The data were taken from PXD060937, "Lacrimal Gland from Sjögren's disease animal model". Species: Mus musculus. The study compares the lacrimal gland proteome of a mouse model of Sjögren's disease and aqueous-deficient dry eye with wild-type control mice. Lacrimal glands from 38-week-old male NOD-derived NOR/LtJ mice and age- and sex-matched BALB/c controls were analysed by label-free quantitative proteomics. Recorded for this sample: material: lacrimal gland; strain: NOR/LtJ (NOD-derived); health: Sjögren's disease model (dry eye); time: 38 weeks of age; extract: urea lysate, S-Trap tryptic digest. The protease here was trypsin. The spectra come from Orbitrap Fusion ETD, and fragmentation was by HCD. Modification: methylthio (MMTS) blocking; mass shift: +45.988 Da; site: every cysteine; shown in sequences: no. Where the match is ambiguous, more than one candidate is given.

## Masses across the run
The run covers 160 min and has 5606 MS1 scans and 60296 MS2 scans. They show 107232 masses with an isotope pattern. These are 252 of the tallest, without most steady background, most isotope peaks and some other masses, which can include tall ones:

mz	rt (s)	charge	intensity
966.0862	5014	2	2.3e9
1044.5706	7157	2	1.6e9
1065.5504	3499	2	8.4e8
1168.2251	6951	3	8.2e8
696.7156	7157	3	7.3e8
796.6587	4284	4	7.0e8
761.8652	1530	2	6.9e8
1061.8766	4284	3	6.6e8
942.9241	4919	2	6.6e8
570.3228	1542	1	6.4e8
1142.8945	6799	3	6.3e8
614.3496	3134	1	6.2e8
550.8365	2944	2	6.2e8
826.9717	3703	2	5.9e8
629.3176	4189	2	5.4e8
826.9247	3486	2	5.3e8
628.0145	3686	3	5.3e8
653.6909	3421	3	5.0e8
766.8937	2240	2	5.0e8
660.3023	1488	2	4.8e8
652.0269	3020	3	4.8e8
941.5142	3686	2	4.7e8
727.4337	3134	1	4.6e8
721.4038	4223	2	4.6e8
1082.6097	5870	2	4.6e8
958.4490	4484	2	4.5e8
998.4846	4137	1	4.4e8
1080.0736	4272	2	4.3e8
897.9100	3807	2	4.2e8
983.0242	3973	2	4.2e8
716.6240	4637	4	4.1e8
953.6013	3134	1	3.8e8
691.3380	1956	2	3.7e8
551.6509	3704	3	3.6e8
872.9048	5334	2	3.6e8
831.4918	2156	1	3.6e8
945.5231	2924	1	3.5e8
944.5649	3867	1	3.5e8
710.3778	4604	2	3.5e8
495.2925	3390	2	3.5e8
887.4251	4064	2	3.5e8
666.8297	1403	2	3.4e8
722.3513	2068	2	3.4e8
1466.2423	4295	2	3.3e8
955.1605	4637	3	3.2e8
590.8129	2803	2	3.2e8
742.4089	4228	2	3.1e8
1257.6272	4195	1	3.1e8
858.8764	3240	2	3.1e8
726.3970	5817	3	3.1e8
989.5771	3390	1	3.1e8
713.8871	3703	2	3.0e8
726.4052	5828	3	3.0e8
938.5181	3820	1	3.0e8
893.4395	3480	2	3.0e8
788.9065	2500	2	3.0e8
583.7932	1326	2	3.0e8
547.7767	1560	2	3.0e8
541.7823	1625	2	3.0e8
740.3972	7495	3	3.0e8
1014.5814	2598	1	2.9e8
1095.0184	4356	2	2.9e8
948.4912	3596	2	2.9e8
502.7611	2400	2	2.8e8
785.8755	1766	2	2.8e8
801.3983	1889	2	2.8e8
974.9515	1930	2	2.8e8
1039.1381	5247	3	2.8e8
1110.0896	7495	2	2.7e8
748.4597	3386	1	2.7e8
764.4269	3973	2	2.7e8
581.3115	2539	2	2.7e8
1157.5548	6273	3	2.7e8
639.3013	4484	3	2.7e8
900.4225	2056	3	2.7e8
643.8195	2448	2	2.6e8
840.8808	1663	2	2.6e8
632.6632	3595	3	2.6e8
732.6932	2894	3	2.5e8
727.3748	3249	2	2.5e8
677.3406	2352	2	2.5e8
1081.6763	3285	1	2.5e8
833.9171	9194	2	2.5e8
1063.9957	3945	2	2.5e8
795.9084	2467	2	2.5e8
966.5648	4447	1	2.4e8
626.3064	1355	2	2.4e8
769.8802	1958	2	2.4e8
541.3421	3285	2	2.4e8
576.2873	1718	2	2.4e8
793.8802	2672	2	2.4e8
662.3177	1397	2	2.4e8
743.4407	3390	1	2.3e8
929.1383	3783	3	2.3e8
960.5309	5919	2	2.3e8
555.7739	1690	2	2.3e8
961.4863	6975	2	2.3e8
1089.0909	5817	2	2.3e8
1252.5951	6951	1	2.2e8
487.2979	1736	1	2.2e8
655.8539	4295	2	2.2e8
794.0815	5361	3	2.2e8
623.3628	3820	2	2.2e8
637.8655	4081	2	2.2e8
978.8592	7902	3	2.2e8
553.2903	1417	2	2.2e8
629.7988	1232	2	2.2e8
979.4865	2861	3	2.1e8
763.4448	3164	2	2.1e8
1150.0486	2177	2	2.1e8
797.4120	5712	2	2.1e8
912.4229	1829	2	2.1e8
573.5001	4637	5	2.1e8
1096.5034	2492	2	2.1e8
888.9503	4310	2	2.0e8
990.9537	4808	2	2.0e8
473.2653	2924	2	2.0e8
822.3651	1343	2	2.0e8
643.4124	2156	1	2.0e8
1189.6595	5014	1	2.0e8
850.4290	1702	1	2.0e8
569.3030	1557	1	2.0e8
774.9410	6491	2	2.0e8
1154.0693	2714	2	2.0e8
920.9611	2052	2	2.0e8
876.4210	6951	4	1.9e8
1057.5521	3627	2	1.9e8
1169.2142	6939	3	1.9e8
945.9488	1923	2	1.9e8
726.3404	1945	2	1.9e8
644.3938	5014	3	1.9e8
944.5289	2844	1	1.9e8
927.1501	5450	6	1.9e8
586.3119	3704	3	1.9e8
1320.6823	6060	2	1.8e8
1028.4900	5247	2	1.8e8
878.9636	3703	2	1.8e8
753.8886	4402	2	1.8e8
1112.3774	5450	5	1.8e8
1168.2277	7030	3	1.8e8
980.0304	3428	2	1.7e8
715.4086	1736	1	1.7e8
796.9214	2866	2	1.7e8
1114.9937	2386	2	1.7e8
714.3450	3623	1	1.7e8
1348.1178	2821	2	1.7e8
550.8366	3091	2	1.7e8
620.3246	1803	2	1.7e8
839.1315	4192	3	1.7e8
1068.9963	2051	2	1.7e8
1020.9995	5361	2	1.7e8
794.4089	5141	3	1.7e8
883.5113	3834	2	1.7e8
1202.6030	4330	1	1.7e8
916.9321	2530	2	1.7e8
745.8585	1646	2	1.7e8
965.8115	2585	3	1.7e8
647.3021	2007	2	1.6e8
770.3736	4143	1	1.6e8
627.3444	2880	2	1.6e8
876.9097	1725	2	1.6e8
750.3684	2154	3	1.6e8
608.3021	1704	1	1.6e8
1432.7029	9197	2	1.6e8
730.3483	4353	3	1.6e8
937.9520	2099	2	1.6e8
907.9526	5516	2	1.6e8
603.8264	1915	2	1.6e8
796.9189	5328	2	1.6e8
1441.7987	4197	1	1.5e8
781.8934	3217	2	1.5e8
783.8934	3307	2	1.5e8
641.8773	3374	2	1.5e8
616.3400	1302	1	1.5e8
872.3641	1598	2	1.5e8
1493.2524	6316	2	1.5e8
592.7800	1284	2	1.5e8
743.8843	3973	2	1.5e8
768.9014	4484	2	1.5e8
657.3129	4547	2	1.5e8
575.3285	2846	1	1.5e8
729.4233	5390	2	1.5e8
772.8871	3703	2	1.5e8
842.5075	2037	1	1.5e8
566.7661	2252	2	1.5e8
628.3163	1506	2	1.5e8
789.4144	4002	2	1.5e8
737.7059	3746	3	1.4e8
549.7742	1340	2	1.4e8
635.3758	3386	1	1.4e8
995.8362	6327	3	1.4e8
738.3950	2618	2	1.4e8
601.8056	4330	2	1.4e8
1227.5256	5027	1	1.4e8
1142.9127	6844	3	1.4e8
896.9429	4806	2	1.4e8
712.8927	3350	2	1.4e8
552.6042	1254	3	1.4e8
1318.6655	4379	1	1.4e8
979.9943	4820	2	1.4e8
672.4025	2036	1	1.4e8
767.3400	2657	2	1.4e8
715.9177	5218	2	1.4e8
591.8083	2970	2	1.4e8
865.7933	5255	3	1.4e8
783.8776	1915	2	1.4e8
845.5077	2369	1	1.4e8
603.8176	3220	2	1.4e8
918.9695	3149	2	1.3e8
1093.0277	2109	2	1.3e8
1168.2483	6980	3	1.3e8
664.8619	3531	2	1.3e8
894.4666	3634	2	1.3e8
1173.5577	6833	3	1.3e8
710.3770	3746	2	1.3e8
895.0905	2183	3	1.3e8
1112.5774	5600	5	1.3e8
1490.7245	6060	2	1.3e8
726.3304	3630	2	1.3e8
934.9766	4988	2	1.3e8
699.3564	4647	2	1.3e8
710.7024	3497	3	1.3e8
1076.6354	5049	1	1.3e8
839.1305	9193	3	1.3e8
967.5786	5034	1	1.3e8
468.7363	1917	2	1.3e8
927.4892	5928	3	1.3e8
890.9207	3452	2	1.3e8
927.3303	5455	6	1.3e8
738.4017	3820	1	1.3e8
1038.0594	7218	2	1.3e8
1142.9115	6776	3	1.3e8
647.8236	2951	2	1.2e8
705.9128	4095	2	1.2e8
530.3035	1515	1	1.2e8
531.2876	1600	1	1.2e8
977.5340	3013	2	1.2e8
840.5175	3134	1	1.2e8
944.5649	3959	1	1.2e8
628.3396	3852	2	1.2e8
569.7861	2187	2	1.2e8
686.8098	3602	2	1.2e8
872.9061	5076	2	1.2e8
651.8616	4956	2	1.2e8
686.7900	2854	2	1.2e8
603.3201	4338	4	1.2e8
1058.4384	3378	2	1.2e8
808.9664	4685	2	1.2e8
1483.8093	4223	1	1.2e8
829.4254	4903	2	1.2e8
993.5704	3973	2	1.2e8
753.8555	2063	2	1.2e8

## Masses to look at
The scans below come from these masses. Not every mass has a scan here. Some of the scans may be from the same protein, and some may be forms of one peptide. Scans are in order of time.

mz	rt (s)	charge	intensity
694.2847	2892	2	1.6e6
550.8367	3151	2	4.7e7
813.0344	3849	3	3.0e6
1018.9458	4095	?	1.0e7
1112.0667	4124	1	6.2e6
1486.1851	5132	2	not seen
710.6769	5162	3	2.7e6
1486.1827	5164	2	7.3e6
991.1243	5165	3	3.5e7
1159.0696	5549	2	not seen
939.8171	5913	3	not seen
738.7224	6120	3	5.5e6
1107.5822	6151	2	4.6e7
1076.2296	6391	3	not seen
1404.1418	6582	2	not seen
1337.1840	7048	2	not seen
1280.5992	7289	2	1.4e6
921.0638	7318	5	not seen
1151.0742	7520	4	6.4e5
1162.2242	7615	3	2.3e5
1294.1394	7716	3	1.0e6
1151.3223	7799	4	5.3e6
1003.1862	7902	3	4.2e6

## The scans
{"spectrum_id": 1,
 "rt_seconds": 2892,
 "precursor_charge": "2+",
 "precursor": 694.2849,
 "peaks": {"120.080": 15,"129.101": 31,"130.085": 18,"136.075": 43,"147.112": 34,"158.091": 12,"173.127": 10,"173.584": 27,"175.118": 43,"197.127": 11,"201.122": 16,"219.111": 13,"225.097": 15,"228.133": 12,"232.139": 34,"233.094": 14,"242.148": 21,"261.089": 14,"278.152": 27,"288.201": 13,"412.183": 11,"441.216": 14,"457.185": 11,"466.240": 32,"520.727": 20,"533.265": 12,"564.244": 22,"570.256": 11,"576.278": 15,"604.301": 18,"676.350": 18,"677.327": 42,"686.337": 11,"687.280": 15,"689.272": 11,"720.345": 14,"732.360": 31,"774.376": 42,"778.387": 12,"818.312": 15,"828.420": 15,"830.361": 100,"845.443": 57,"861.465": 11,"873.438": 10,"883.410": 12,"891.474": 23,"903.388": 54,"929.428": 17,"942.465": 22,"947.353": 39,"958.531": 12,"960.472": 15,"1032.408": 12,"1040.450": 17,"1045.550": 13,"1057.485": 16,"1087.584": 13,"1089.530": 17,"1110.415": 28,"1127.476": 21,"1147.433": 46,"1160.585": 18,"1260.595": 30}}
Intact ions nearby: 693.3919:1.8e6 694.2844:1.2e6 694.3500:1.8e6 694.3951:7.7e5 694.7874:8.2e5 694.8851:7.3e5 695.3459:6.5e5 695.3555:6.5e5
Best match: MESHGFEEYMK
Probability: 99%
Fragment ions:
| m/z | ion |
|---|---|
| 903.388 | y7 |
| 136.075 | imm Y |
| 947.353 | b8 |
| 147.112 | y1 |
| 129.101 | y1-H2O |
| 1110.415 | b9 |
| 278.152 | y2 |
| 564.244 | y9(2+) |
| 1127.476 | y9 |
| 520.727 | y8(2+) |
| 130.085 | y1-NH3 |
| 1040.450 | y8 |
| 818.312 | b7 |
| 120.080 | imm F |
| 233.094 | a2 |
| 261.089 | b2 |
| 441.216 | y3 |
| 570.256 | y4 |
| 689.272 | b6 |

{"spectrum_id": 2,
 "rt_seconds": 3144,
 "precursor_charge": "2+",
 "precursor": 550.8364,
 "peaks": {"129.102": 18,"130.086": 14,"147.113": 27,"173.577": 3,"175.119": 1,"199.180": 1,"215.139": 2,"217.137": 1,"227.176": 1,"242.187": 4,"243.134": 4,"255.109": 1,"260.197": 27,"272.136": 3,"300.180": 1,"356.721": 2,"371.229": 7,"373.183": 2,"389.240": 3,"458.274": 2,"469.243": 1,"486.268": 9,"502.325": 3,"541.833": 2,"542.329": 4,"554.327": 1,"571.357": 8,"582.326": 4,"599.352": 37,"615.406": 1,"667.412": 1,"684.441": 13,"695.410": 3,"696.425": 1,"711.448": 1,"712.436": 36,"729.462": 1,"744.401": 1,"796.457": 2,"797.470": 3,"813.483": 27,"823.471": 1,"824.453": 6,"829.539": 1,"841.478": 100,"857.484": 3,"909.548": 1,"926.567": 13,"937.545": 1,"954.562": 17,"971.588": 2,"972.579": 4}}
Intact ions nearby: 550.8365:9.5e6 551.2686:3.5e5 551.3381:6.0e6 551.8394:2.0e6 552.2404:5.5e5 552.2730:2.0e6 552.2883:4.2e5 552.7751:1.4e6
Best match: SRLELLELK
Probability: 98%
Fragment ions:
| m/z | ion |
|---|---|
| 841.478 | b7 |
| 599.352 | b5 |
| 712.436 | b6 |
| 813.483 | a7 |
| 260.197 | y2 |
| 147.113 | y1 |
| 129.102 | y1-H2O |
| 954.562 | b8 |
| 130.086 | y1-NH3 |
| 684.441 | a6 |
| 926.567 | a8 |
| 486.268 | b4 |
| 571.357 | a5 |
| 371.229 | y3-H2O |
| 824.453 | b7-NH3 |
| 243.134 | int(LE) |
| 582.326 | b5-NH3 |
| 242.187 | y2-H2O |
| 542.329 | precursor-NH3(2+) |
| 389.240 | y3 |
| 695.410 | b6-NH3 |
| 502.325 | y4 |
| 458.274 | a4 |
| 541.833 | precursor-H2O(2+) |
| 215.139 | int(LE-CO) |
| 356.721 | b6(2+) |
| 469.243 | b4-NH3 |
| 300.180 | b5(2+) |
| 615.406 | y5 |
| 199.180 | int(LL-CO) |
| 937.545 | b8-NH3 |
| 227.176 | int(LL) |
| 823.471 | b7-H2O |

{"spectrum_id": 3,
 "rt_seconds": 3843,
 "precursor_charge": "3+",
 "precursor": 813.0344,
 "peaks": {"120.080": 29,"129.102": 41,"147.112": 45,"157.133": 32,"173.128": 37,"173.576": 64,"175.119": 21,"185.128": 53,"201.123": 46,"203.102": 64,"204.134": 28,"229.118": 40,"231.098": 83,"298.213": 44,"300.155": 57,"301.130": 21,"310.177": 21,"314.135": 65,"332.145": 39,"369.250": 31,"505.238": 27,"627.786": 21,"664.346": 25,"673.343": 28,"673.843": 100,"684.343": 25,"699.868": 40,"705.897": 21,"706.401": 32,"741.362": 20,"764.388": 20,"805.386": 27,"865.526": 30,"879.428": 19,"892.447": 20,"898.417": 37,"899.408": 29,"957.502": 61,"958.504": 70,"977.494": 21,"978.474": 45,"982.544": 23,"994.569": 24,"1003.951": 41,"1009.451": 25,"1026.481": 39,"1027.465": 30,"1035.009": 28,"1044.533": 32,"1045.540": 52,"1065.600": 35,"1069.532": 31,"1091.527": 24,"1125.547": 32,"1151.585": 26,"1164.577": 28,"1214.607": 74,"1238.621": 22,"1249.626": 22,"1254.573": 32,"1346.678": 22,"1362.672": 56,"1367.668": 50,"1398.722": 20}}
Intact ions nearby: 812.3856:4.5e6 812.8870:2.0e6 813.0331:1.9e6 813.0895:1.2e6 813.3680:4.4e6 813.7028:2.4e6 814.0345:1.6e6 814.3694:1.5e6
Best match: TETVCTFQDGALVQHQQWDGK
Probability: 99%
Fragment ions:
| m/z | ion |
|---|---|
| 231.098 | b2 |
| 314.135 | b3-H2O |
| 203.102 | a2 |
| 147.112 | y1 |
| 1003.951 | y17(2+) |
| 129.102 | y1-H2O |
| 1026.481 | y8 |
| 332.145 | b3 |
| 898.417 | y7 |
| 1125.547 | y9 |
| 120.080 | imm F |
| 204.134 | y2 |
| 505.238 | y4 |
| 805.386 | y14(2+) |
| 1009.451 | y8-NH3 |
| 1238.621 | y10 |
| 741.362 | y13(2+) |
Another precursor seems to contribute: LAIALGDAVNHPTPMAAAANEVYK (3+), giving b2 185.128, b3 298.213, y2 310.177, b4 369.250, y11 1164.577, y13 1362.672

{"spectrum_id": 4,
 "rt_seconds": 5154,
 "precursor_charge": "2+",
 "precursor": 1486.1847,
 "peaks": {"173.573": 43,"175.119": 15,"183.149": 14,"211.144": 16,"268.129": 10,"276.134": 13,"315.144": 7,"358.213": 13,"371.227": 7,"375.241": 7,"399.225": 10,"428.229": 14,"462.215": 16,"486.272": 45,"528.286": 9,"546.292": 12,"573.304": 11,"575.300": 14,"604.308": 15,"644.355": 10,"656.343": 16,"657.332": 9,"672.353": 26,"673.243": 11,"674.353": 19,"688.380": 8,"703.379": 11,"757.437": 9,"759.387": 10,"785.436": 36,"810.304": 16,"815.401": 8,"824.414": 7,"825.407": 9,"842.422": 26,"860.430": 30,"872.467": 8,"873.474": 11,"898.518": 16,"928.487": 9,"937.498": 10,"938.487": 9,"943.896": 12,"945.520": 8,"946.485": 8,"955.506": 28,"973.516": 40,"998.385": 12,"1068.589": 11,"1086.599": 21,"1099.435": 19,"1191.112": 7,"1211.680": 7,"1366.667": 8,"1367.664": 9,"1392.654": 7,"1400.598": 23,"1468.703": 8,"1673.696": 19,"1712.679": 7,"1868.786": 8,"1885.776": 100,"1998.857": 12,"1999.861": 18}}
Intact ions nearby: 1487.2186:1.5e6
Best match: TSPIFQWLIPDSADTTVTSTHCAYDR
Probability: 99%
Fragment ions:
| m/z | ion |
|---|---|
| 1885.776 | y17 |
| 486.272 | int(PIFQ) |
| 973.516 | b8 |
| 785.436 | int(PIFQWL) |
| 860.430 | b7 |
| 955.506 | b8-H2O |
| 672.353 | int(PIFQW) |
| 842.422 | b7-H2O |
| 1400.598 | y12 |
| 1086.599 | b9 |
| 1099.435 | y9 |
| 1673.696 | y15 |
| 674.353 | b6 |
| 1999.861 | y18 M+1 |
| 656.343 | b6-H2O |
| 810.304 | y6 |
| 462.215 | int(FQW) |
| 211.144 | int(PI) |
| 175.119 | y1 |
| 183.149 | int(PI-CO) |
| 428.229 | int(QWL) |
| 575.300 | int(IFQW) |
| 276.134 | int(FQ) |
| 358.213 | int(PIF) |
| 998.385 | y8 |
| 1998.857 | y18 |
| 546.292 | b5 |
| 1068.589 | b9-H2O |
| 673.243 | y5 |
| 399.225 | b4 |
| 268.129 | b3-H2O |
| 657.332 | b6-NH3 |
| 528.286 | b5-H2O |
| 945.520 | a8 |
| 315.144 | int(QW) |
| 371.227 | a4 |

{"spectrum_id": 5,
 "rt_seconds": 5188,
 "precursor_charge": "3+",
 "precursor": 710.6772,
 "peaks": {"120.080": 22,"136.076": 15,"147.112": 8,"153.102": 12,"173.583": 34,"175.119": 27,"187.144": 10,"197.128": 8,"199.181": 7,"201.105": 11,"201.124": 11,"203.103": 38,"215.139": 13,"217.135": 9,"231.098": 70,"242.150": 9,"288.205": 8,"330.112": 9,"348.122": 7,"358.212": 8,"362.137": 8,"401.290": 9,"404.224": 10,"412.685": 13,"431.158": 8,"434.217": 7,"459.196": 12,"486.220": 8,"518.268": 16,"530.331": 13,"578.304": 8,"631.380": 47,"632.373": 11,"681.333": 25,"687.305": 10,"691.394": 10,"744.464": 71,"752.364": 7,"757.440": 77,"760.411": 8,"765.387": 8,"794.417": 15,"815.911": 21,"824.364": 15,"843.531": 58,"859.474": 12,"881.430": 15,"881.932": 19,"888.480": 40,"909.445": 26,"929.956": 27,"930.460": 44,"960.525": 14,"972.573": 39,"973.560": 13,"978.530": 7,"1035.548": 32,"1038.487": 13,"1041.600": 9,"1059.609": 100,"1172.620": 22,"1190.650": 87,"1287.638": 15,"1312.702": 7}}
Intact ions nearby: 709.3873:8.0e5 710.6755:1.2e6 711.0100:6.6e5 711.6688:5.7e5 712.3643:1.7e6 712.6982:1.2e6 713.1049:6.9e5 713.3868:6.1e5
Best match: GDVPMTEIDHFMPLLMQR
Probability: 99%
Fragment ions:
| m/z | ion |
|---|---|
| 757.440 | y6 |
| 930.460 | y15(2+) M+1 |
| 888.480 | y7 |
| 1035.548 | y8 |
| 929.956 | y15(2+) |
| 175.119 | y1 |
| 1172.620 | y9 |
| 120.080 | imm F |
| 815.911 | y13(2+) |
| 881.932 | y14(2+) M+1 |
| 881.430 | y14(2+) |
| 1287.638 | y10 |
| 687.305 | b12(2+) |
| 765.387 | y12(2+) |
| 434.217 | y3 |
Another precursor seems to contribute: TEMSEVLTEILR (2+), giving b2 231.098, y2 288.205, b3 362.137, y3 401.290, y4 530.331, y5 631.380, y6 744.464, y7 843.531, y8 972.573, y9 1059.609, y10 1190.650

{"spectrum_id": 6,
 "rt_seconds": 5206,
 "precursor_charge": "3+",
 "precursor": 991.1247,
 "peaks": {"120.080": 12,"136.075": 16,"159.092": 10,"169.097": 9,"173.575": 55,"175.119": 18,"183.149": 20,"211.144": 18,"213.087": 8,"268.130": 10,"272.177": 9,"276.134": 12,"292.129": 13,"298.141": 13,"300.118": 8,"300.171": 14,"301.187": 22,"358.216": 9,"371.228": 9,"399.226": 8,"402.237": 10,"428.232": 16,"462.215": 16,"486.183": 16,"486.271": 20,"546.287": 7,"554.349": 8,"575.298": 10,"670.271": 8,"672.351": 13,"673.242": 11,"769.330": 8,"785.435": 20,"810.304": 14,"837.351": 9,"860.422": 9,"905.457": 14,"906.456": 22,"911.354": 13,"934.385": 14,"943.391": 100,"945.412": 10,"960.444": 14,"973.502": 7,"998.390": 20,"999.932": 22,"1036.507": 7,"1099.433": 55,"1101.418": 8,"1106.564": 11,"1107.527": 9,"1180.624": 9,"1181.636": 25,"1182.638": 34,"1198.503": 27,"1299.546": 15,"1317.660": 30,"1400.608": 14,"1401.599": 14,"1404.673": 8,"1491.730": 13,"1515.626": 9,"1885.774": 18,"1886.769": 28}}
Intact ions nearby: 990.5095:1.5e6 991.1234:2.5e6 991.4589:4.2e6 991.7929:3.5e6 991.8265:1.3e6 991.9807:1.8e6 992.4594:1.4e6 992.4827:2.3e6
The same neutral mass as scan 4, in a different charge state. Recurring here: scan 4's b7, y1, y5, y6, y8, y9, y12 and y17.
Best match: TSPIFQWLIPDSADTTVTSTHCAYDR
Probability: 99%
Fragment ions:
| m/z | ion |
|---|---|
| 943.391 | y17(2+) |
| 1099.433 | y9 |
| 1886.769 | y17 M+1 |
| 1198.503 | y10 |
| 999.932 | y18(2+) |
| 486.271 | int(PIFQ) |
| 998.390 | y8 |
| 183.149 | int(PI-CO) |
| 785.435 | int(PIFQWL) |
| 211.144 | int(PI) |
| 175.119 | y1 |
| 1885.774 | y17 |
| 136.075 | imm Y |
| 428.232 | int(QWL) |
| 486.183 | int(PDSAD) |
| 462.215 | int(FQW) |
| 1299.546 | y11 |
| 300.171 | int(WL) |
| 810.304 | y6 |
| 1401.599 | y12 M+1 |
| 934.385 | y17-H2O(2+) |
| 1400.608 | y12 |
| 911.354 | y7 |
| 672.351 | int(PIFQW) |
| 120.080 | imm F |
| 276.134 | int(FQ) |
| 673.242 | y5 |
| 268.130 | b3-H2O |
| 575.298 | int(IFQW) |
| 159.092 | imm W |
| 272.177 | int(WL-CO) |
| 837.351 | y15(2+) |
| 358.216 | int(PIF) |
| 371.228 | a4 |
| 860.422 | b7 |
| 1515.626 | y13 |
| 399.226 | b4 |
| 213.087 | int(PD) |
| 300.118 | int(PDS) |
| 546.287 | b5 |

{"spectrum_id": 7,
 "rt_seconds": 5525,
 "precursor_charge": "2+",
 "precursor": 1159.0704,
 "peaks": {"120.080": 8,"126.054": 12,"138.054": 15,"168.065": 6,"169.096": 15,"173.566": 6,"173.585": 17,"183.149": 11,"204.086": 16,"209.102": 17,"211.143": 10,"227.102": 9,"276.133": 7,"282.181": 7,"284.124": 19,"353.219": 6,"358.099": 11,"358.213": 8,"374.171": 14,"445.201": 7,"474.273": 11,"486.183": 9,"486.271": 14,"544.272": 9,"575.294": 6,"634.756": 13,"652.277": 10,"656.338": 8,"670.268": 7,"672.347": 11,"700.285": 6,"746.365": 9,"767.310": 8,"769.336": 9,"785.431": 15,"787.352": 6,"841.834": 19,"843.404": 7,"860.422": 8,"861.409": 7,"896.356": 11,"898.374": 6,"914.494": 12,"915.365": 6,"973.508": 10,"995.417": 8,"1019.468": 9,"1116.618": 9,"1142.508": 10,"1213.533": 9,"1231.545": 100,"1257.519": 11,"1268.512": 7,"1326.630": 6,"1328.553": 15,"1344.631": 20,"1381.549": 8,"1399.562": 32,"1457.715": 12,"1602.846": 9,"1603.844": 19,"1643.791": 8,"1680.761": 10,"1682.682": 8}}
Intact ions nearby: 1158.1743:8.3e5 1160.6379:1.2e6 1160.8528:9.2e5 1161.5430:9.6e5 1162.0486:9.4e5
Against scan 6, this peptide measures about 654.23 Da lighter. Recurring here: scan 6's b7. Moved by the same mass: scan 6's y9 to 445.201 (y4 here), y10 to 544.272 (y5 here), y12 to 746.365 (y7 here), y13 to 861.409 (y8 here), y17 to 1231.545 (y12 here).
Best match: TSPIFQWLIPDSADTTVTSTH
Probability: 90%
Fragment ions:
| m/z | ion |
|---|---|
| 1231.545 | y12 |
| 1344.631 | y13 |
| 785.431 | int(PIFQWL) |
| 486.271 | int(PIFQ) |
| 1457.715 | y14 |
| 672.347 | int(PIFQW) |
| 973.508 | b8 |
| 746.365 | y7 |
| 1213.533 | y12-H2O |
| 1019.468 | y10 |
| 544.272 | y5 |
| 486.183 | int(PDSAD) |
| 860.422 | b7 |
| 1643.791 | y15 |
| 656.338 | b6-H2O |
| 120.080 | imm F |
| 358.213 | int(PIF) |
| 843.404 | b7-NH3 |
| 445.201 | y4 |
| 861.409 | y8 |
| 575.294 | int(IFQW) |
| 1326.630 | y13-H2O |

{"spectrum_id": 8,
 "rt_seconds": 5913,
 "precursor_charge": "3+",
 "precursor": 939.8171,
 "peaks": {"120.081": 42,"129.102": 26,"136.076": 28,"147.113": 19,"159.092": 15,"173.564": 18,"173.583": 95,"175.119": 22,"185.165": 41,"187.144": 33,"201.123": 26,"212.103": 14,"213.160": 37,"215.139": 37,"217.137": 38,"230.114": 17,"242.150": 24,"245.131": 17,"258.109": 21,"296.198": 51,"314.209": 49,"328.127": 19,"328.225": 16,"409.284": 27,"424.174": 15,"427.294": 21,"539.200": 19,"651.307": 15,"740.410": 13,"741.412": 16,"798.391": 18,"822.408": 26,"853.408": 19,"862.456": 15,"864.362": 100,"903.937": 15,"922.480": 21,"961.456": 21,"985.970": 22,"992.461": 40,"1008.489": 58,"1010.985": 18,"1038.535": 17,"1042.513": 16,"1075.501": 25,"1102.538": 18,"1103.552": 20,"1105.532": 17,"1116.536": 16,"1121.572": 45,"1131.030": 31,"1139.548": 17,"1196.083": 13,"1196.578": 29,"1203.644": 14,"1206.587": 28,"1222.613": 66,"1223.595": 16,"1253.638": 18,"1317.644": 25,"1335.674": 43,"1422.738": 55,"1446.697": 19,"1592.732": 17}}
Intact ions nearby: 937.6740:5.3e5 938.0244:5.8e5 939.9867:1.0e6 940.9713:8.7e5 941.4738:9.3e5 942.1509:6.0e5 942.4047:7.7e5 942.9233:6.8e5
Best match: LVTLLQEVDTIEQETIKPLDDCQK
Probability: 99%
Fragment ions:
| m/z | ion |
|---|---|
| 864.362 | y7 |
| 296.198 | b3-H2O |
| 314.209 | b3 |
| 185.165 | a2 |
| 992.461 | y8 |
| 213.160 | b2 |
| 1131.030 | y19-NH3(2+) |
| 1196.578 | y20(2+) M+1 |
| 1206.587 | y10 |
| 409.284 | b4-H2O |
| 129.102 | y1-H2O |
| 1075.501 | y18(2+) |
| 1317.644 | y11-H2O |
| 961.456 | y16(2+) |
| 427.294 | b4 |
| 147.113 | y1 |
| 539.200 | y4 |
| 853.408 | y14(2+) |
| 1010.985 | y17(2+) |
| 1105.532 | y9 |
| 1139.548 | y19(2+) |
| 1592.732 | y13 |
| 328.225 | int(TLL) |
| 424.174 | y3 |
| 903.937 | y15(2+) |
| 1196.083 | y20(2+) |

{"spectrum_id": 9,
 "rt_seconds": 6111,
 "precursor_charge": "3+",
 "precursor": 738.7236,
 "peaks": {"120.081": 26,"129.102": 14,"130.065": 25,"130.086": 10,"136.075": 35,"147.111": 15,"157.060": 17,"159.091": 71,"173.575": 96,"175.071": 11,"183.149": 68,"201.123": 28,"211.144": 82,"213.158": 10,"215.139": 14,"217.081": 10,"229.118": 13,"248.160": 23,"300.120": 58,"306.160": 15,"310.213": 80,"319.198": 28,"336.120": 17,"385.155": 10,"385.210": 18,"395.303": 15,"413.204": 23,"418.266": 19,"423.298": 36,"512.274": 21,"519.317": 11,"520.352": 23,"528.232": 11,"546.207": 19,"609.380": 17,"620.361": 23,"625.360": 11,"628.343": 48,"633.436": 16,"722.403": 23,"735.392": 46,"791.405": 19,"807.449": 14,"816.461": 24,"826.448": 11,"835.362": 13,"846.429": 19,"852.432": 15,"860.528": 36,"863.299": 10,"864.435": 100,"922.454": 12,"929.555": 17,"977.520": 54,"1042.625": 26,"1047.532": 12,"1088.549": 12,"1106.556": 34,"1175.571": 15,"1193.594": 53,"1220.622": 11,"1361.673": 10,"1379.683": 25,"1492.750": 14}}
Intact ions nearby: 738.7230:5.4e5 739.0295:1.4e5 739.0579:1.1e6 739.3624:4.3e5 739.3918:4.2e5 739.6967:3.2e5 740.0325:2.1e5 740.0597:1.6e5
Best match: SDPIPLVIWSEIEDTTVATK
Probability: 75%
Could also be: other, probability 25%
Fragment ions:
| m/z | ion |
|---|---|
| 864.435 | y8 |
| 211.144 | int(PI) |
| 310.213 | int(PLV) |
| 159.091 | imm W |
| 183.149 | int(PI-CO) |
| 300.120 | b3 |
| 977.520 | y9 |
| 1193.594 | y11 |
| 735.392 | y7 |
| 423.298 | int(IPLV) |
| 1106.556 | y10 |
| 201.123 | y4-NH3(2+) |
| 319.198 | y3 |
| 1379.683 | y12 |
| 620.361 | y6 |
| 248.160 | y2 |
| 722.403 | b7 |
| 520.352 | int(PIPLV) |
| 413.204 | b4 |
| 846.429 | y8-H2O |
| 418.266 | y4 |
| 385.210 | a4 |
| 609.380 | int(PLVIW) |
| 633.436 | int(PIPLVI) |
| 147.111 | y1 |
| 1175.571 | y11-H2O |
| 1492.750 | y13 |
| 129.102 | y1-H2O |
| 1088.549 | y10-H2O |
| 175.071 | a2 |
| 519.317 | y5 |
| 1361.673 | y12-H2O |
| 217.081 | int(SE) |
| 130.086 | y1-NH3 |
| 213.158 | int(LV) |

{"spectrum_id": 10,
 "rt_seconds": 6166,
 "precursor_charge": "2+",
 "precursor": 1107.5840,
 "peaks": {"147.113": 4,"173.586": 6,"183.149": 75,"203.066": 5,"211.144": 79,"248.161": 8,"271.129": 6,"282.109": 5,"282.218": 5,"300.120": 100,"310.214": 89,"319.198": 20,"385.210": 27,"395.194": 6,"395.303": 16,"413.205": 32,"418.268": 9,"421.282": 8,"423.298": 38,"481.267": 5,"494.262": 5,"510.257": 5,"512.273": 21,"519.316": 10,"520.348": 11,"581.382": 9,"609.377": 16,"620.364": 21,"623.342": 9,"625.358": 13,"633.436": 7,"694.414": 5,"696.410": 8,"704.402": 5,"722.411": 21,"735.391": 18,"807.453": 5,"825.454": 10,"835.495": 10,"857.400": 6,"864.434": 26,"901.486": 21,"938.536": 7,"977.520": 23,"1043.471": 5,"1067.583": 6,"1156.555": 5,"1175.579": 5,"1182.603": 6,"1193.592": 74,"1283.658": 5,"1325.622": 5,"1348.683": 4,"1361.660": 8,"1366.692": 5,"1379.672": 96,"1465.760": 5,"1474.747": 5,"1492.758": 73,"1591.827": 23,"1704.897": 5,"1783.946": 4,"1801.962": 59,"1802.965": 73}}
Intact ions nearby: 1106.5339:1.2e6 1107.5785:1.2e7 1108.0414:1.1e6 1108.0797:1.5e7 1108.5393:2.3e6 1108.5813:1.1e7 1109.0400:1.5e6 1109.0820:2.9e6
Best match: SDPIPLVIWSEIEDTTVATK
Probability: 75%
Could also be: other, probability 25%
Fragment ions:
| m/z | ion |
|---|---|
| 300.120 | b3 |
| 1379.672 | y12 |
| 310.214 | int(PLV) |
| 211.144 | int(PI) |
| 183.149 | int(PI-CO) |
| 1193.592 | y11 |
| 1492.758 | y13 |
| 1802.965 | y16 M+1 |
| 1801.962 | y16 |
| 423.298 | int(IPLV) |
| 413.205 | b4 |
| 385.210 | a4 |
| 864.434 | y8 |
| 1591.827 | y14 |
| 977.520 | y9 |
| 722.411 | b7 |
| 620.364 | y6 |
| 901.486 | y16(2+) |
| 319.198 | y3 |
| 735.391 | y7 |
| 609.377 | int(PLVIW) |
| 520.348 | int(PIPLV) |
| 519.316 | y5 |
| 835.495 | b8 |
| 623.342 | b6 |
| 418.268 | y4 |
| 421.282 | int(PIPL) |
| 696.410 | int(PLVIWS) |
| 248.161 | y2 |
| 1361.660 | y12-H2O |
| 633.436 | int(PIPLVI) |
| 395.194 | b4-H2O |
| 694.414 | a7 |
| 510.257 | b5 |
| 1704.897 | y15 |
| 203.066 | b2 |
| 1175.579 | y11-H2O |
| 1474.747 | y13-H2O |
| 704.402 | b7-H2O |
| 282.109 | b3-H2O |
| 147.113 | y1 |
| 1783.946 | y16-H2O |

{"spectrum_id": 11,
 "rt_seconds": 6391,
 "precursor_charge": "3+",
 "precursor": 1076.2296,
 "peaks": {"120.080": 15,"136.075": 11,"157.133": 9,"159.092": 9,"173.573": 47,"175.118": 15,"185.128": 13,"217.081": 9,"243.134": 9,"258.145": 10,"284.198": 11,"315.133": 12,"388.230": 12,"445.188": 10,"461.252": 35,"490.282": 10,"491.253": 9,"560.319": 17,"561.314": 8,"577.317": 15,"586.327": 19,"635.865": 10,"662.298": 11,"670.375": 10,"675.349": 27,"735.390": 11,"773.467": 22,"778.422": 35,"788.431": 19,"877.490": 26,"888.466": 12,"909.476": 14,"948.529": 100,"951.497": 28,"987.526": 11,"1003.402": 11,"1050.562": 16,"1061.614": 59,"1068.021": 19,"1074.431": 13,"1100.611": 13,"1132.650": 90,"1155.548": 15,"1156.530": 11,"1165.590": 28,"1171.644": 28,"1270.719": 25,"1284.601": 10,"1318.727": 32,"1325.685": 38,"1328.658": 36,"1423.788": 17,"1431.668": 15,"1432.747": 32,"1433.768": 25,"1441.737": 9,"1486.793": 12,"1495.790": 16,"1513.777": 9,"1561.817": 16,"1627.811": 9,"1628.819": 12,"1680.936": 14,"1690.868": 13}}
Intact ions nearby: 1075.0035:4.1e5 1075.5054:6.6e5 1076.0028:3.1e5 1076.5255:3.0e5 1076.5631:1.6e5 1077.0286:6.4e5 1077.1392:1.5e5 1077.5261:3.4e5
Best match: AIVPLHAAPTEAVSEIDALYDVYLDVWQK
Probability: 99%
Fragment ions:
| m/z | ion |
|---|---|
| 1328.658 | y10 |
| 461.252 | y3 |
| 1171.644 | b12 |
| 951.497 | y7 |
| 1165.590 | y9 |
| 675.349 | y5 |
| 1270.719 | b13 |
| 773.467 | b8 |
| 586.327 | b12(2+) |
| 788.431 | y6 |
| 560.319 | y4 |
| 1050.562 | y8 |
| 577.317 | b12-H2O(2+) |
| 185.128 | b2 |
| 1100.611 | b11 |
| 1628.819 | y13 M+1 |
| 1486.793 | b15 |
| 136.075 | imm Y |
| 284.198 | b3 |
| 258.145 | y2-NH3 |
| 670.375 | b14-H2O(2+) |
| 635.865 | b13(2+) |
| 1441.737 | y11 |
| 159.092 | imm W |
| 491.253 | int(LYDV) |
| 1627.811 | y13 |
| 157.133 | a2 |

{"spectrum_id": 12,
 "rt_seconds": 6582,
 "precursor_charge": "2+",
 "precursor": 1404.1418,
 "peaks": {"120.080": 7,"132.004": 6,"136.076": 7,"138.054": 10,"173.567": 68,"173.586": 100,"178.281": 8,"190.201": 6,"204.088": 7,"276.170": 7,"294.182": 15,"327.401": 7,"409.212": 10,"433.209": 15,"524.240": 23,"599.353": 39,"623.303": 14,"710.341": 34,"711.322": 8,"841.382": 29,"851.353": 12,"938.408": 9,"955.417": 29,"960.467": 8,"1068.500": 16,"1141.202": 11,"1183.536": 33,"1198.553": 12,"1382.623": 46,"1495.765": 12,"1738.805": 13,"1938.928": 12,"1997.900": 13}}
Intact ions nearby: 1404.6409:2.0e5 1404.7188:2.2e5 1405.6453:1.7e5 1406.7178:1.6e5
Best match: SYFGLDDASLENIAQDLNMSVDDFK
Probability: 99%
Fragment ions:
| m/z | ion |
|---|---|
| 1382.623 | y12 |
| 710.341 | y6 |
| 1183.536 | y10 |
| 955.417 | y8 |
| 841.382 | y7 |
| 524.240 | y4 |
| 1068.500 | y9 |
| 294.182 | y2 |
| 433.209 | int(FGLD) |
| 623.303 | y5 |
| 1738.805 | y15 |
| 851.353 | b8-H2O |
| 1938.928 | y17 |
| 1198.553 | b11 |
| 409.212 | y3 |
| 938.408 | b9-H2O |
| 120.080 | imm F |
| 136.076 | imm Y |
| 276.170 | y2-H2O |

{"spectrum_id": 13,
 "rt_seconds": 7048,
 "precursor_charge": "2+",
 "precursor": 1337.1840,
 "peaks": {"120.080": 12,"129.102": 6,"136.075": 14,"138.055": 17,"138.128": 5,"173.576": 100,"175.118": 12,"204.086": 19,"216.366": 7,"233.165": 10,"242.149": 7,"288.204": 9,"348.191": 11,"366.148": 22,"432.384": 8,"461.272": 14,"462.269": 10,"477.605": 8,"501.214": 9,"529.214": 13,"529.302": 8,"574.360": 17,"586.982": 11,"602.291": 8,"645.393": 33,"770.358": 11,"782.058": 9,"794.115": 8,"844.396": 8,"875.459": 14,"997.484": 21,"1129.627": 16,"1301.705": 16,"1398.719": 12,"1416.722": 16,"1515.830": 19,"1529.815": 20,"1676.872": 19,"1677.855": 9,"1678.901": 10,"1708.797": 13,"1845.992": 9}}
Best match: MAYYLQNLFLDTAANDAIALLNSK
Probability: 99%
Fragment ions:
| m/z | ion |
|---|---|
| 645.393 | y6 |
| 366.148 | b3 |
| 997.484 | b8 |
| 1529.815 | y15 |
| 1676.872 | y16 |
| 574.360 | y5 |
| 1301.705 | y13 |
| 1416.722 | y14 |
| 1129.627 | y11 |
| 461.272 | y4 |
| 136.075 | imm Y |
| 529.214 | b4 |
| 120.080 | imm F |
| 1398.719 | y14-H2O |
| 348.191 | y3 |
| 770.358 | b6 |
| 501.214 | a4 |
| 242.149 | int(LQ) |
| 129.102 | y1-H2O |

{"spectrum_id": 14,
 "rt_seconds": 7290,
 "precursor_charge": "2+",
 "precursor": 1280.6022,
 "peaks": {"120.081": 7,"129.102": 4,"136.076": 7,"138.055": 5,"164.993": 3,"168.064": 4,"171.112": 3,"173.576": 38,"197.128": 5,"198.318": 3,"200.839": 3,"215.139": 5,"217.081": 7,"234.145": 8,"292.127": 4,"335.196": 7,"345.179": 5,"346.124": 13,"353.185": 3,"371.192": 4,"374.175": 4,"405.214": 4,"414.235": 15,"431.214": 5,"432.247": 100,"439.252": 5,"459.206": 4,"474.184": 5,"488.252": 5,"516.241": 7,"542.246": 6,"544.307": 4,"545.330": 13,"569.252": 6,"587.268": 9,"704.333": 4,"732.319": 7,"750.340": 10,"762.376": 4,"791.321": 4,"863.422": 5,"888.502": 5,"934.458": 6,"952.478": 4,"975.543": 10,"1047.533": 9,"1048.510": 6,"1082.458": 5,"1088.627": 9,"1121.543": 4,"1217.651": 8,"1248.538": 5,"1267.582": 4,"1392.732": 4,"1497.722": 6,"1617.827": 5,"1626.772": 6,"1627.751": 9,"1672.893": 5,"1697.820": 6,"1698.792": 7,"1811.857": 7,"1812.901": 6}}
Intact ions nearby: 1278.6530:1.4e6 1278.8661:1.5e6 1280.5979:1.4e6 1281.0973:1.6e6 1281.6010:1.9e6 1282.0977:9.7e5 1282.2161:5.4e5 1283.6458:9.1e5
Best match: TDEIGAYLAECMELSTELIPTSK
Probability: 99%
Fragment ions:
| m/z | ion |
|---|---|
| 432.247 | y4 |
| 414.235 | y4-H2O |
| 545.330 | y5 |
| 346.124 | b3 |
| 750.340 | b7 |
| 975.543 | y9 |
| 1088.627 | y10 |
| 587.268 | b6 |
| 234.145 | y2 |
| 1217.651 | y11 |
| 136.076 | imm Y |
| 335.196 | y3 |
| 217.081 | b2 |
| 732.319 | b7-H2O |
| 934.458 | b9 |
| 1626.772 | y14 |
| 1497.722 | y13 |
| 569.252 | b6-H2O |
| 888.502 | y8 |
| 431.214 | a4 |
| 863.422 | b8 |
| 129.102 | y1-H2O |
| 459.206 | b4 |
| 371.192 | int(EIGA) |
| 405.214 | int(IGAY) |
| 374.175 | int(MEL) |
| 171.112 | int(IG) |

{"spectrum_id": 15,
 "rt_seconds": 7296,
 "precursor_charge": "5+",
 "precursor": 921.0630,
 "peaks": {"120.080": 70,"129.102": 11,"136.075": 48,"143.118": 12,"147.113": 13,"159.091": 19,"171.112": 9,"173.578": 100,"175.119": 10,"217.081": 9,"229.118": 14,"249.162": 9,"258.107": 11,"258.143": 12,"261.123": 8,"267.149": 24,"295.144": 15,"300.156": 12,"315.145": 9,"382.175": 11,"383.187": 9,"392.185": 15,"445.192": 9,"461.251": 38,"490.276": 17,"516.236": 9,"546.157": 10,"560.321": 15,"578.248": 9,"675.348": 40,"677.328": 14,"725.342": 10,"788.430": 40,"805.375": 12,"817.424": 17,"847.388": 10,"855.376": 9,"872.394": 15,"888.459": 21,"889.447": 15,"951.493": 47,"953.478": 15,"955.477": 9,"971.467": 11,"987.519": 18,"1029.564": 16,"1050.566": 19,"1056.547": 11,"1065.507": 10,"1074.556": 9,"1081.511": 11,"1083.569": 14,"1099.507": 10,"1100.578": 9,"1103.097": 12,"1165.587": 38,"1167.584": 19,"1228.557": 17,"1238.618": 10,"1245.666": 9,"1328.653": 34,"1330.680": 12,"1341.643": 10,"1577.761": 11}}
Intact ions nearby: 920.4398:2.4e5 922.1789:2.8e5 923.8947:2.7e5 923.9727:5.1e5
Against scan 11, this peptide measures about 1374.61 Da heavier. Shared peaks include that scan's y3, y4, y5, y6, y7, y8, y9 and y10.
Best match: FFSPYTEVQEFAIVPLHAAPTEAVSEIDALYDVYLDVWQK
Probability: 90%
Fragment ions:
| m/z | ion |
|---|---|
| 120.080 | imm F |
| 136.075 | imm Y |
| 951.493 | y7 |
| 788.430 | y6 |
| 675.348 | y5 |
| 461.251 | y3 |
| 1165.587 | y9 |
| 1328.653 | y10 |
| 267.149 | a2 |
| 1050.566 | y8 |
| 159.091 | imm W |
| 1228.557 | b10 |
| 490.276 | int(PLHAA) |
| 560.321 | y4 |
| 872.394 | b7 |
| 295.144 | b2 |
| 392.185 | int(LYD) |
| 229.118 | int(EV) |
| 147.113 | y1 |
| 258.143 | y2-NH3 |
| 300.156 | int(EAV) |
| 143.118 | int(AV-CO) |
| 382.175 | b3 |
| 129.102 | y1-H2O |
| 258.107 | int(QE) |
| 1081.511 | b9-H2O |
| 1099.507 | b9 |
| 1074.556 | b19(2+) |
| 217.081 | int(SE) |
| 171.112 | int(AV) |
| 315.145 | int(WQ) |
| 445.192 | int(SEID) |
| 261.123 | int(PY) |

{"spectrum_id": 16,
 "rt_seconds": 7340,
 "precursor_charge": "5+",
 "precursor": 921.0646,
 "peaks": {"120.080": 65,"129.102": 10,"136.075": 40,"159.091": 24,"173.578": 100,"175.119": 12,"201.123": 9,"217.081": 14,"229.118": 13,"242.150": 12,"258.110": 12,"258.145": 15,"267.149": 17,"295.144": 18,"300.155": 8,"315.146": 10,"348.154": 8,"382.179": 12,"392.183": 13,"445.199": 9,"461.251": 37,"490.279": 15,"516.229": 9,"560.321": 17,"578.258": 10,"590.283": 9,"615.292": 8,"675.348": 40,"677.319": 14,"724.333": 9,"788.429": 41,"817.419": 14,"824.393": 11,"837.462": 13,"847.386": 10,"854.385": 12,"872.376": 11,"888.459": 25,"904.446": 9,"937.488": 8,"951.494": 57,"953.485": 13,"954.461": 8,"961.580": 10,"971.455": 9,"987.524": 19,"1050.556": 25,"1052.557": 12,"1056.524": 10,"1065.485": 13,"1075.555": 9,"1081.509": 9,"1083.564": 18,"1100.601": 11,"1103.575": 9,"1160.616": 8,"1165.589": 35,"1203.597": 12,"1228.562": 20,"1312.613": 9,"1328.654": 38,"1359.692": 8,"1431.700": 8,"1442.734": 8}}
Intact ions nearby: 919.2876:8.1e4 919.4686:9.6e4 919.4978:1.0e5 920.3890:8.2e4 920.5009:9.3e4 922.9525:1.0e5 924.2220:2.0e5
The same precursor as scan 15. Shared peaks include that scan's y3, y4, y5, y6, y7, y8, y9 and y10.
Best match: FFSPYTEVQEFAIVPLHAAPTEAVSEIDALYDVYLDVWQK
Probability: 90%
Fragment ions:
| m/z | ion |
|---|---|
| 120.080 | imm F |
| 951.494 | y7 |
| 788.429 | y6 |
| 136.075 | imm Y |
| 675.348 | y5 |
| 1328.654 | y10 |
| 461.251 | y3 |
| 1165.589 | y9 |
| 1050.556 | y8 |
| 159.091 | imm W |
| 1228.562 | b10 |
| 295.144 | b2 |
| 267.149 | a2 |
| 560.321 | y4 |
| 490.279 | int(PLHAA) |
| 258.145 | y2-NH3 |
| 217.081 | int(SE) |
| 392.183 | int(LYD) |
| 229.118 | int(EV) |
| 382.179 | b3 |
| 854.385 | b7-H2O |
| 1052.557 | y28(3+) |
| 258.110 | int(QE) |
| 872.376 | b7 |
| 129.102 | y1-H2O |
| 315.146 | int(WQ) |
| 1081.509 | b9-H2O |
| 590.283 | int(PYTEV) |
| 201.123 | int(EV-CO) |
| 971.455 | b8 |
| 300.155 | int(EAV) |
| 348.154 | int(SPY) |

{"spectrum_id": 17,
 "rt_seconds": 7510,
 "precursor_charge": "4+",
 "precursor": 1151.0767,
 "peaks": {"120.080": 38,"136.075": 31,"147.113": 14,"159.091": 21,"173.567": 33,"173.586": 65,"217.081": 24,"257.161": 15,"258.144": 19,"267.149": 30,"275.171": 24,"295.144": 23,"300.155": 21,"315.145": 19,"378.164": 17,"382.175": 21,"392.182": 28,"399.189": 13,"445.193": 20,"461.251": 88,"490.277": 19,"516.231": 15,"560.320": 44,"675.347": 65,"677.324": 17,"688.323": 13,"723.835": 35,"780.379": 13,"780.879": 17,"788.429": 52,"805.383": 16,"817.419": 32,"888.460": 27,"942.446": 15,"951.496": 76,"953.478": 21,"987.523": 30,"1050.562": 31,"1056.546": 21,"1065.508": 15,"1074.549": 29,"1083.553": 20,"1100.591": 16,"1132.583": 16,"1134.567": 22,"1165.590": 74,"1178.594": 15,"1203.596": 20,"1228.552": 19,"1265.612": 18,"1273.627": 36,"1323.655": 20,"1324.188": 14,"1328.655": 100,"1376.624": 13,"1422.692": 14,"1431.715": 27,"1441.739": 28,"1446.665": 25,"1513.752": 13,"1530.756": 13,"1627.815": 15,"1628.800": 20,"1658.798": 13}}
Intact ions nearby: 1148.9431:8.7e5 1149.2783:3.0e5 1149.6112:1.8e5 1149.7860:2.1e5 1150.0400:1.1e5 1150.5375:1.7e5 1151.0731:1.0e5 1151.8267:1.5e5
Same neutral mass as scan 15, at another charge, but 4 min later. The peaks in common include scan 15's y3, y4, y5, y6, y7, y8, y9 and y10.
Best match: FFSPYTEVQEFAIVPLHAAPTEAVSEIDALYDVYLDVWQK
Probability: 90%
Fragment ions:
| m/z | ion |
|---|---|
| 1328.655 | y10 |
| 461.251 | y3 |
| 951.496 | y7 |
| 1165.590 | y9 |
| 675.347 | y5 |
| 788.429 | y6 |
| 560.320 | y4 |
| 120.080 | imm F |
| 1273.627 | b23(2+) |
| 1050.562 | y8 |
| 136.075 | imm Y |
| 267.149 | a2 |
| 1074.549 | b19(2+) |
| 1441.739 | y11 |
| 392.182 | int(LYD) |
| 1446.665 | b12 |
| 275.171 | y2 |
| 217.081 | int(SE) |
| 295.144 | b2 |
| 382.175 | b3 |
| 159.091 | imm W |
| 300.155 | int(EAV) |
| 1628.800 | b30-NH3(2+) |
| 445.193 | int(SEID) |
| 1228.552 | b10 |
| 258.144 | y2-NH3 |
| 490.277 | int(PLHAA) |
| 315.145 | int(WQ) |
| 378.164 | int(YDV) |
| 257.161 | y2-H2O |
| 1627.815 | y13 |
| 147.113 | y1 |
| 1422.692 | b26-NH3(2+) |
| 1658.798 | b14 |
| 399.189 | int(APTE) |

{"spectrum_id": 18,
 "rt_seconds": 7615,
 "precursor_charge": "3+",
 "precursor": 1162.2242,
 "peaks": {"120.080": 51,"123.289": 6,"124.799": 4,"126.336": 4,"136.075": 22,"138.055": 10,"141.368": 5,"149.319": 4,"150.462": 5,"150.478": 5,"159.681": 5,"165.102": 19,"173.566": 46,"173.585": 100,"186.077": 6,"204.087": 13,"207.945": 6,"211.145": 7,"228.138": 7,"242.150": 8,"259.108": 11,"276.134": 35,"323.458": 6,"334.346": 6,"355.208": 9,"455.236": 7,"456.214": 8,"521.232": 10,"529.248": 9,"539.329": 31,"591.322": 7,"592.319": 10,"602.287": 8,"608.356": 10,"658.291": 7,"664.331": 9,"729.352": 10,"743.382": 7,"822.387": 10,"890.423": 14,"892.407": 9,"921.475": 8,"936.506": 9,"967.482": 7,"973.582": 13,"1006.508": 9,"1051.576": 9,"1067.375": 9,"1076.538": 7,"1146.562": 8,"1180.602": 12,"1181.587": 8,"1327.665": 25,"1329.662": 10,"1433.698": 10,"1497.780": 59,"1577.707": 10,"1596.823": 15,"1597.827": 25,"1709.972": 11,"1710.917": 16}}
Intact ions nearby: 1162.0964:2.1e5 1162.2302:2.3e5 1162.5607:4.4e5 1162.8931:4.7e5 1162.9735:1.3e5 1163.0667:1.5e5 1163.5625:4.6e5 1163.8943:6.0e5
Best match: RNIALRNDAESSGVLYSSAPTYFCGQ[Deamidated]TLTFR
Probability: 25%
Could also be: RNIALRNDAESSGVLYSSAPTYFCGQTLTFR selected as M+1, probability 10%; other, probability 65%
Fragment ions, assuming the first:
| m/z | ion |
|---|---|
| 120.080 | imm F |
| 1327.665 | b12 |
| 1597.827 | b15 M+1 |
| 136.075 | imm Y |
| 1596.823 | b15 |
| 664.331 | b12(2+) |
| 936.506 | b8-NH3 |
| 967.482 | b18(2+) |
| 228.138 | b4(2+) |

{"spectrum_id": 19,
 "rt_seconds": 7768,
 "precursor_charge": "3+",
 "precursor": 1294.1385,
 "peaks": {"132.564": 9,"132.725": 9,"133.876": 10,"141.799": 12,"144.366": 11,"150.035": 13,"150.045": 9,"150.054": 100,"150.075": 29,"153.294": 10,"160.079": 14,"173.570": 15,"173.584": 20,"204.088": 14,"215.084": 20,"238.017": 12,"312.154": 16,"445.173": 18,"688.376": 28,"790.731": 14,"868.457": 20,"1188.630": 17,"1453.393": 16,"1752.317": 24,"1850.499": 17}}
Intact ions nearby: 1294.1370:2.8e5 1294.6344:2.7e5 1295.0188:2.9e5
Best match: unidentified

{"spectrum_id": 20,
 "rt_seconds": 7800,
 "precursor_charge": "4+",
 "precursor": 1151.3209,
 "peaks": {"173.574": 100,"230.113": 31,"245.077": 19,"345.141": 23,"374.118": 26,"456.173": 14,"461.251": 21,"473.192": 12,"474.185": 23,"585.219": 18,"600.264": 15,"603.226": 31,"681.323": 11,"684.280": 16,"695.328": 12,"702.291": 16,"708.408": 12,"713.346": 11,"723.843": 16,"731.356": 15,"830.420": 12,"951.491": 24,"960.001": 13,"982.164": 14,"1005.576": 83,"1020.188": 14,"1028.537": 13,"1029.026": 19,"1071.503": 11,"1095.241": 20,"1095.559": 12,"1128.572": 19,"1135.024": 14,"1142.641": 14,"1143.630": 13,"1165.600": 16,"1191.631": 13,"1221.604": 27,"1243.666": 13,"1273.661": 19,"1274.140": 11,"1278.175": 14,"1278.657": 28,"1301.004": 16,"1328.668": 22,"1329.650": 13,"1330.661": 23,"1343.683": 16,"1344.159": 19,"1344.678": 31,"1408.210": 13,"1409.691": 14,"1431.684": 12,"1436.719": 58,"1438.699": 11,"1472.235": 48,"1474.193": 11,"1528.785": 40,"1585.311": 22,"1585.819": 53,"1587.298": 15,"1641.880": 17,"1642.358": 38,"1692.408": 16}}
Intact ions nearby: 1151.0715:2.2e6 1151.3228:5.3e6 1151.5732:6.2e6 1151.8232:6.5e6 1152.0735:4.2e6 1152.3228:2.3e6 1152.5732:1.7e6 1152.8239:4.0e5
Best match: TQDEEVGDGTTSVIILAGEMLSVAEHFLEQQMHPTVVISAYR selected as M+1
Probability: 90%
Fragment ions:
| m/z | ion |
|---|---|
| 1005.576 | y9 |
| 1436.719 | y25(2+) |
| 1585.819 | y28(2+) M+1 |
| 1472.235 | b28(2+) |
| 1528.785 | y27(2+) |
| 603.226 | b5 |
| 230.113 | b2 |
| 1221.604 | y21(2+) |
| 374.118 | int(DEE) |
| 951.491 | y16-NH3(2+) |
| 474.185 | b4 |
| 345.141 | b3 |
| 1585.311 | y28(2+) |
| 245.077 | int(DE) |
| 1273.661 | y11 |
| 1128.572 | y19(2+) |
| 585.219 | b5-H2O |
| 1641.880 | y29(2+) |
| 684.280 | b6-H2O |
| 1343.683 | y23(2+) |
| 702.291 | b6 |
| 1142.641 | y10 |
| 1278.175 | y22(2+) |
| 456.173 | b4-H2O |
| 1028.537 | y17(2+) |
| 960.001 | y16(2+) |
| 1408.210 | y24(2+) |
| 473.192 | int(DEEV) |
| 708.408 | y6 |

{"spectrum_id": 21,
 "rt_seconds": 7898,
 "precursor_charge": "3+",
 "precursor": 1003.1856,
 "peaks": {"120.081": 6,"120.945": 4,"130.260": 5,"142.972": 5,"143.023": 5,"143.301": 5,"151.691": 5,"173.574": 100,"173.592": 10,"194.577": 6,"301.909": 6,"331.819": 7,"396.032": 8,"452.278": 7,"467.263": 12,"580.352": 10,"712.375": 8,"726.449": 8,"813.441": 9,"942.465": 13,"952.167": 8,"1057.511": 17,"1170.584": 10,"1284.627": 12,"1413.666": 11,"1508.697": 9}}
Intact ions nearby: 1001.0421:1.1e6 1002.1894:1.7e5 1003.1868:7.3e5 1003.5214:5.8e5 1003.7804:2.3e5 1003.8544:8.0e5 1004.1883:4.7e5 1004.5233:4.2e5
Best match: AGALATIPLGGMISDILENLDETFNLYR
Probability: 90%
Fragment ions:
| m/z | ion |
|---|---|
| 1057.511 | y8 |
| 942.465 | y7 |
| 1284.627 | y10 |
| 467.263 | b6-H2O |
| 1413.666 | y11 |
| 580.352 | b7-H2O |
| 1170.584 | y9 |
| 813.441 | y6 |
| 712.375 | y5 |
| 120.081 | imm F |

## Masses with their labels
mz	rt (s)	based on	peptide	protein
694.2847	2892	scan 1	MESHGFEEYMK	Fabp5
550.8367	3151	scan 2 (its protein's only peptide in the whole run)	SRLELLELK	Sh3d21 (rests on one peptide)
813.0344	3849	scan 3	TETVCTFQDGALVQHQQWDGK	Fabp5
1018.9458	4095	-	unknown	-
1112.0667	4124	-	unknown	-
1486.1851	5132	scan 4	TSPIFQWLIPDSADTTVTSTHCAYDR	Dnase1
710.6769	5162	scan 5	GDVPMTEIDHFMPLLMQR	Ap1m2
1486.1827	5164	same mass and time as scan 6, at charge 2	TSPIFQWLIPDSADTTVTSTHCAYDR	Dnase1
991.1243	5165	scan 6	TSPIFQWLIPDSADTTVTSTHCAYDR	Dnase1
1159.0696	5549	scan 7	TSPIFQWLIPDSADTTVTSTH	Dnase1
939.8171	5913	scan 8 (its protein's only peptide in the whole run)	LVTLLQEVDTIEQETIKPLDDCQK	Crlf3 (rests on one peptide)
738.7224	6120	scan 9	SDPIPLVIWSEIEDTTVATK (uncertain)	-
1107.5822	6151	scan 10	SDPIPLVIWSEIEDTTVATK (uncertain)	-
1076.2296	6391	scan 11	AIVPLHAAPTEAVSEIDALYDVYLDVWQK	Dnase1
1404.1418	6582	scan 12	SYFGLDDASLENIAQDLNMSVDDFK	Tgtp1
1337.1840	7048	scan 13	MAYYLQNLFLDTAANDAIALLNSK	Tgtp1
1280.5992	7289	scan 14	TDEIGAYLAECMELSTELIPTSK	Entpd1
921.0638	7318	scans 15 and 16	FFSPYTEVQEFAIVPLHAAPTEAVSEIDALYDVYLDVWQK	Dnase1
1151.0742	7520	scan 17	FFSPYTEVQEFAIVPLHAAPTEAVSEIDALYDVYLDVWQK	Dnase1
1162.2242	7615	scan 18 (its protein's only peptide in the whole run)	RNIALRNDAESSGVLYSSAPTYFCGQ[Deamidated]TLTFR (only a guess)	Crlf3, if the peptide is right (rests on one peptide)
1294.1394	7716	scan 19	unknown	-
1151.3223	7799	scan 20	TQDEEVGDGTTSVIILAGEMLSVAEHFLEQQMHPTVVISAYR selected as M+1	-
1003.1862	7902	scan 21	AGALATIPLGGMISDILENLDETFNLYR	Tgtp1

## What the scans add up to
- Scans 1 and 3: 2 peptides of Fatty acid-binding protein 5 (Fabp5, Q05816). These scans cover residues 14-24 and 83-103 of its 135 residues.
- Scans 4, 6, 7, 11, 15, 16 and 17: 4 peptides of Deoxyribonuclease-1 (Dnase1, P49183). These scans cover residues 140-179 and 210-235 of its 284 residues.
- Scans 12, 13 and 21: 3 peptides of T-cell-specific guanine nucleotide triphosphate-binding protein 1 (Tgtp1, Q62293). These scans cover residues 276-328 and 372-395 of its 415 residues.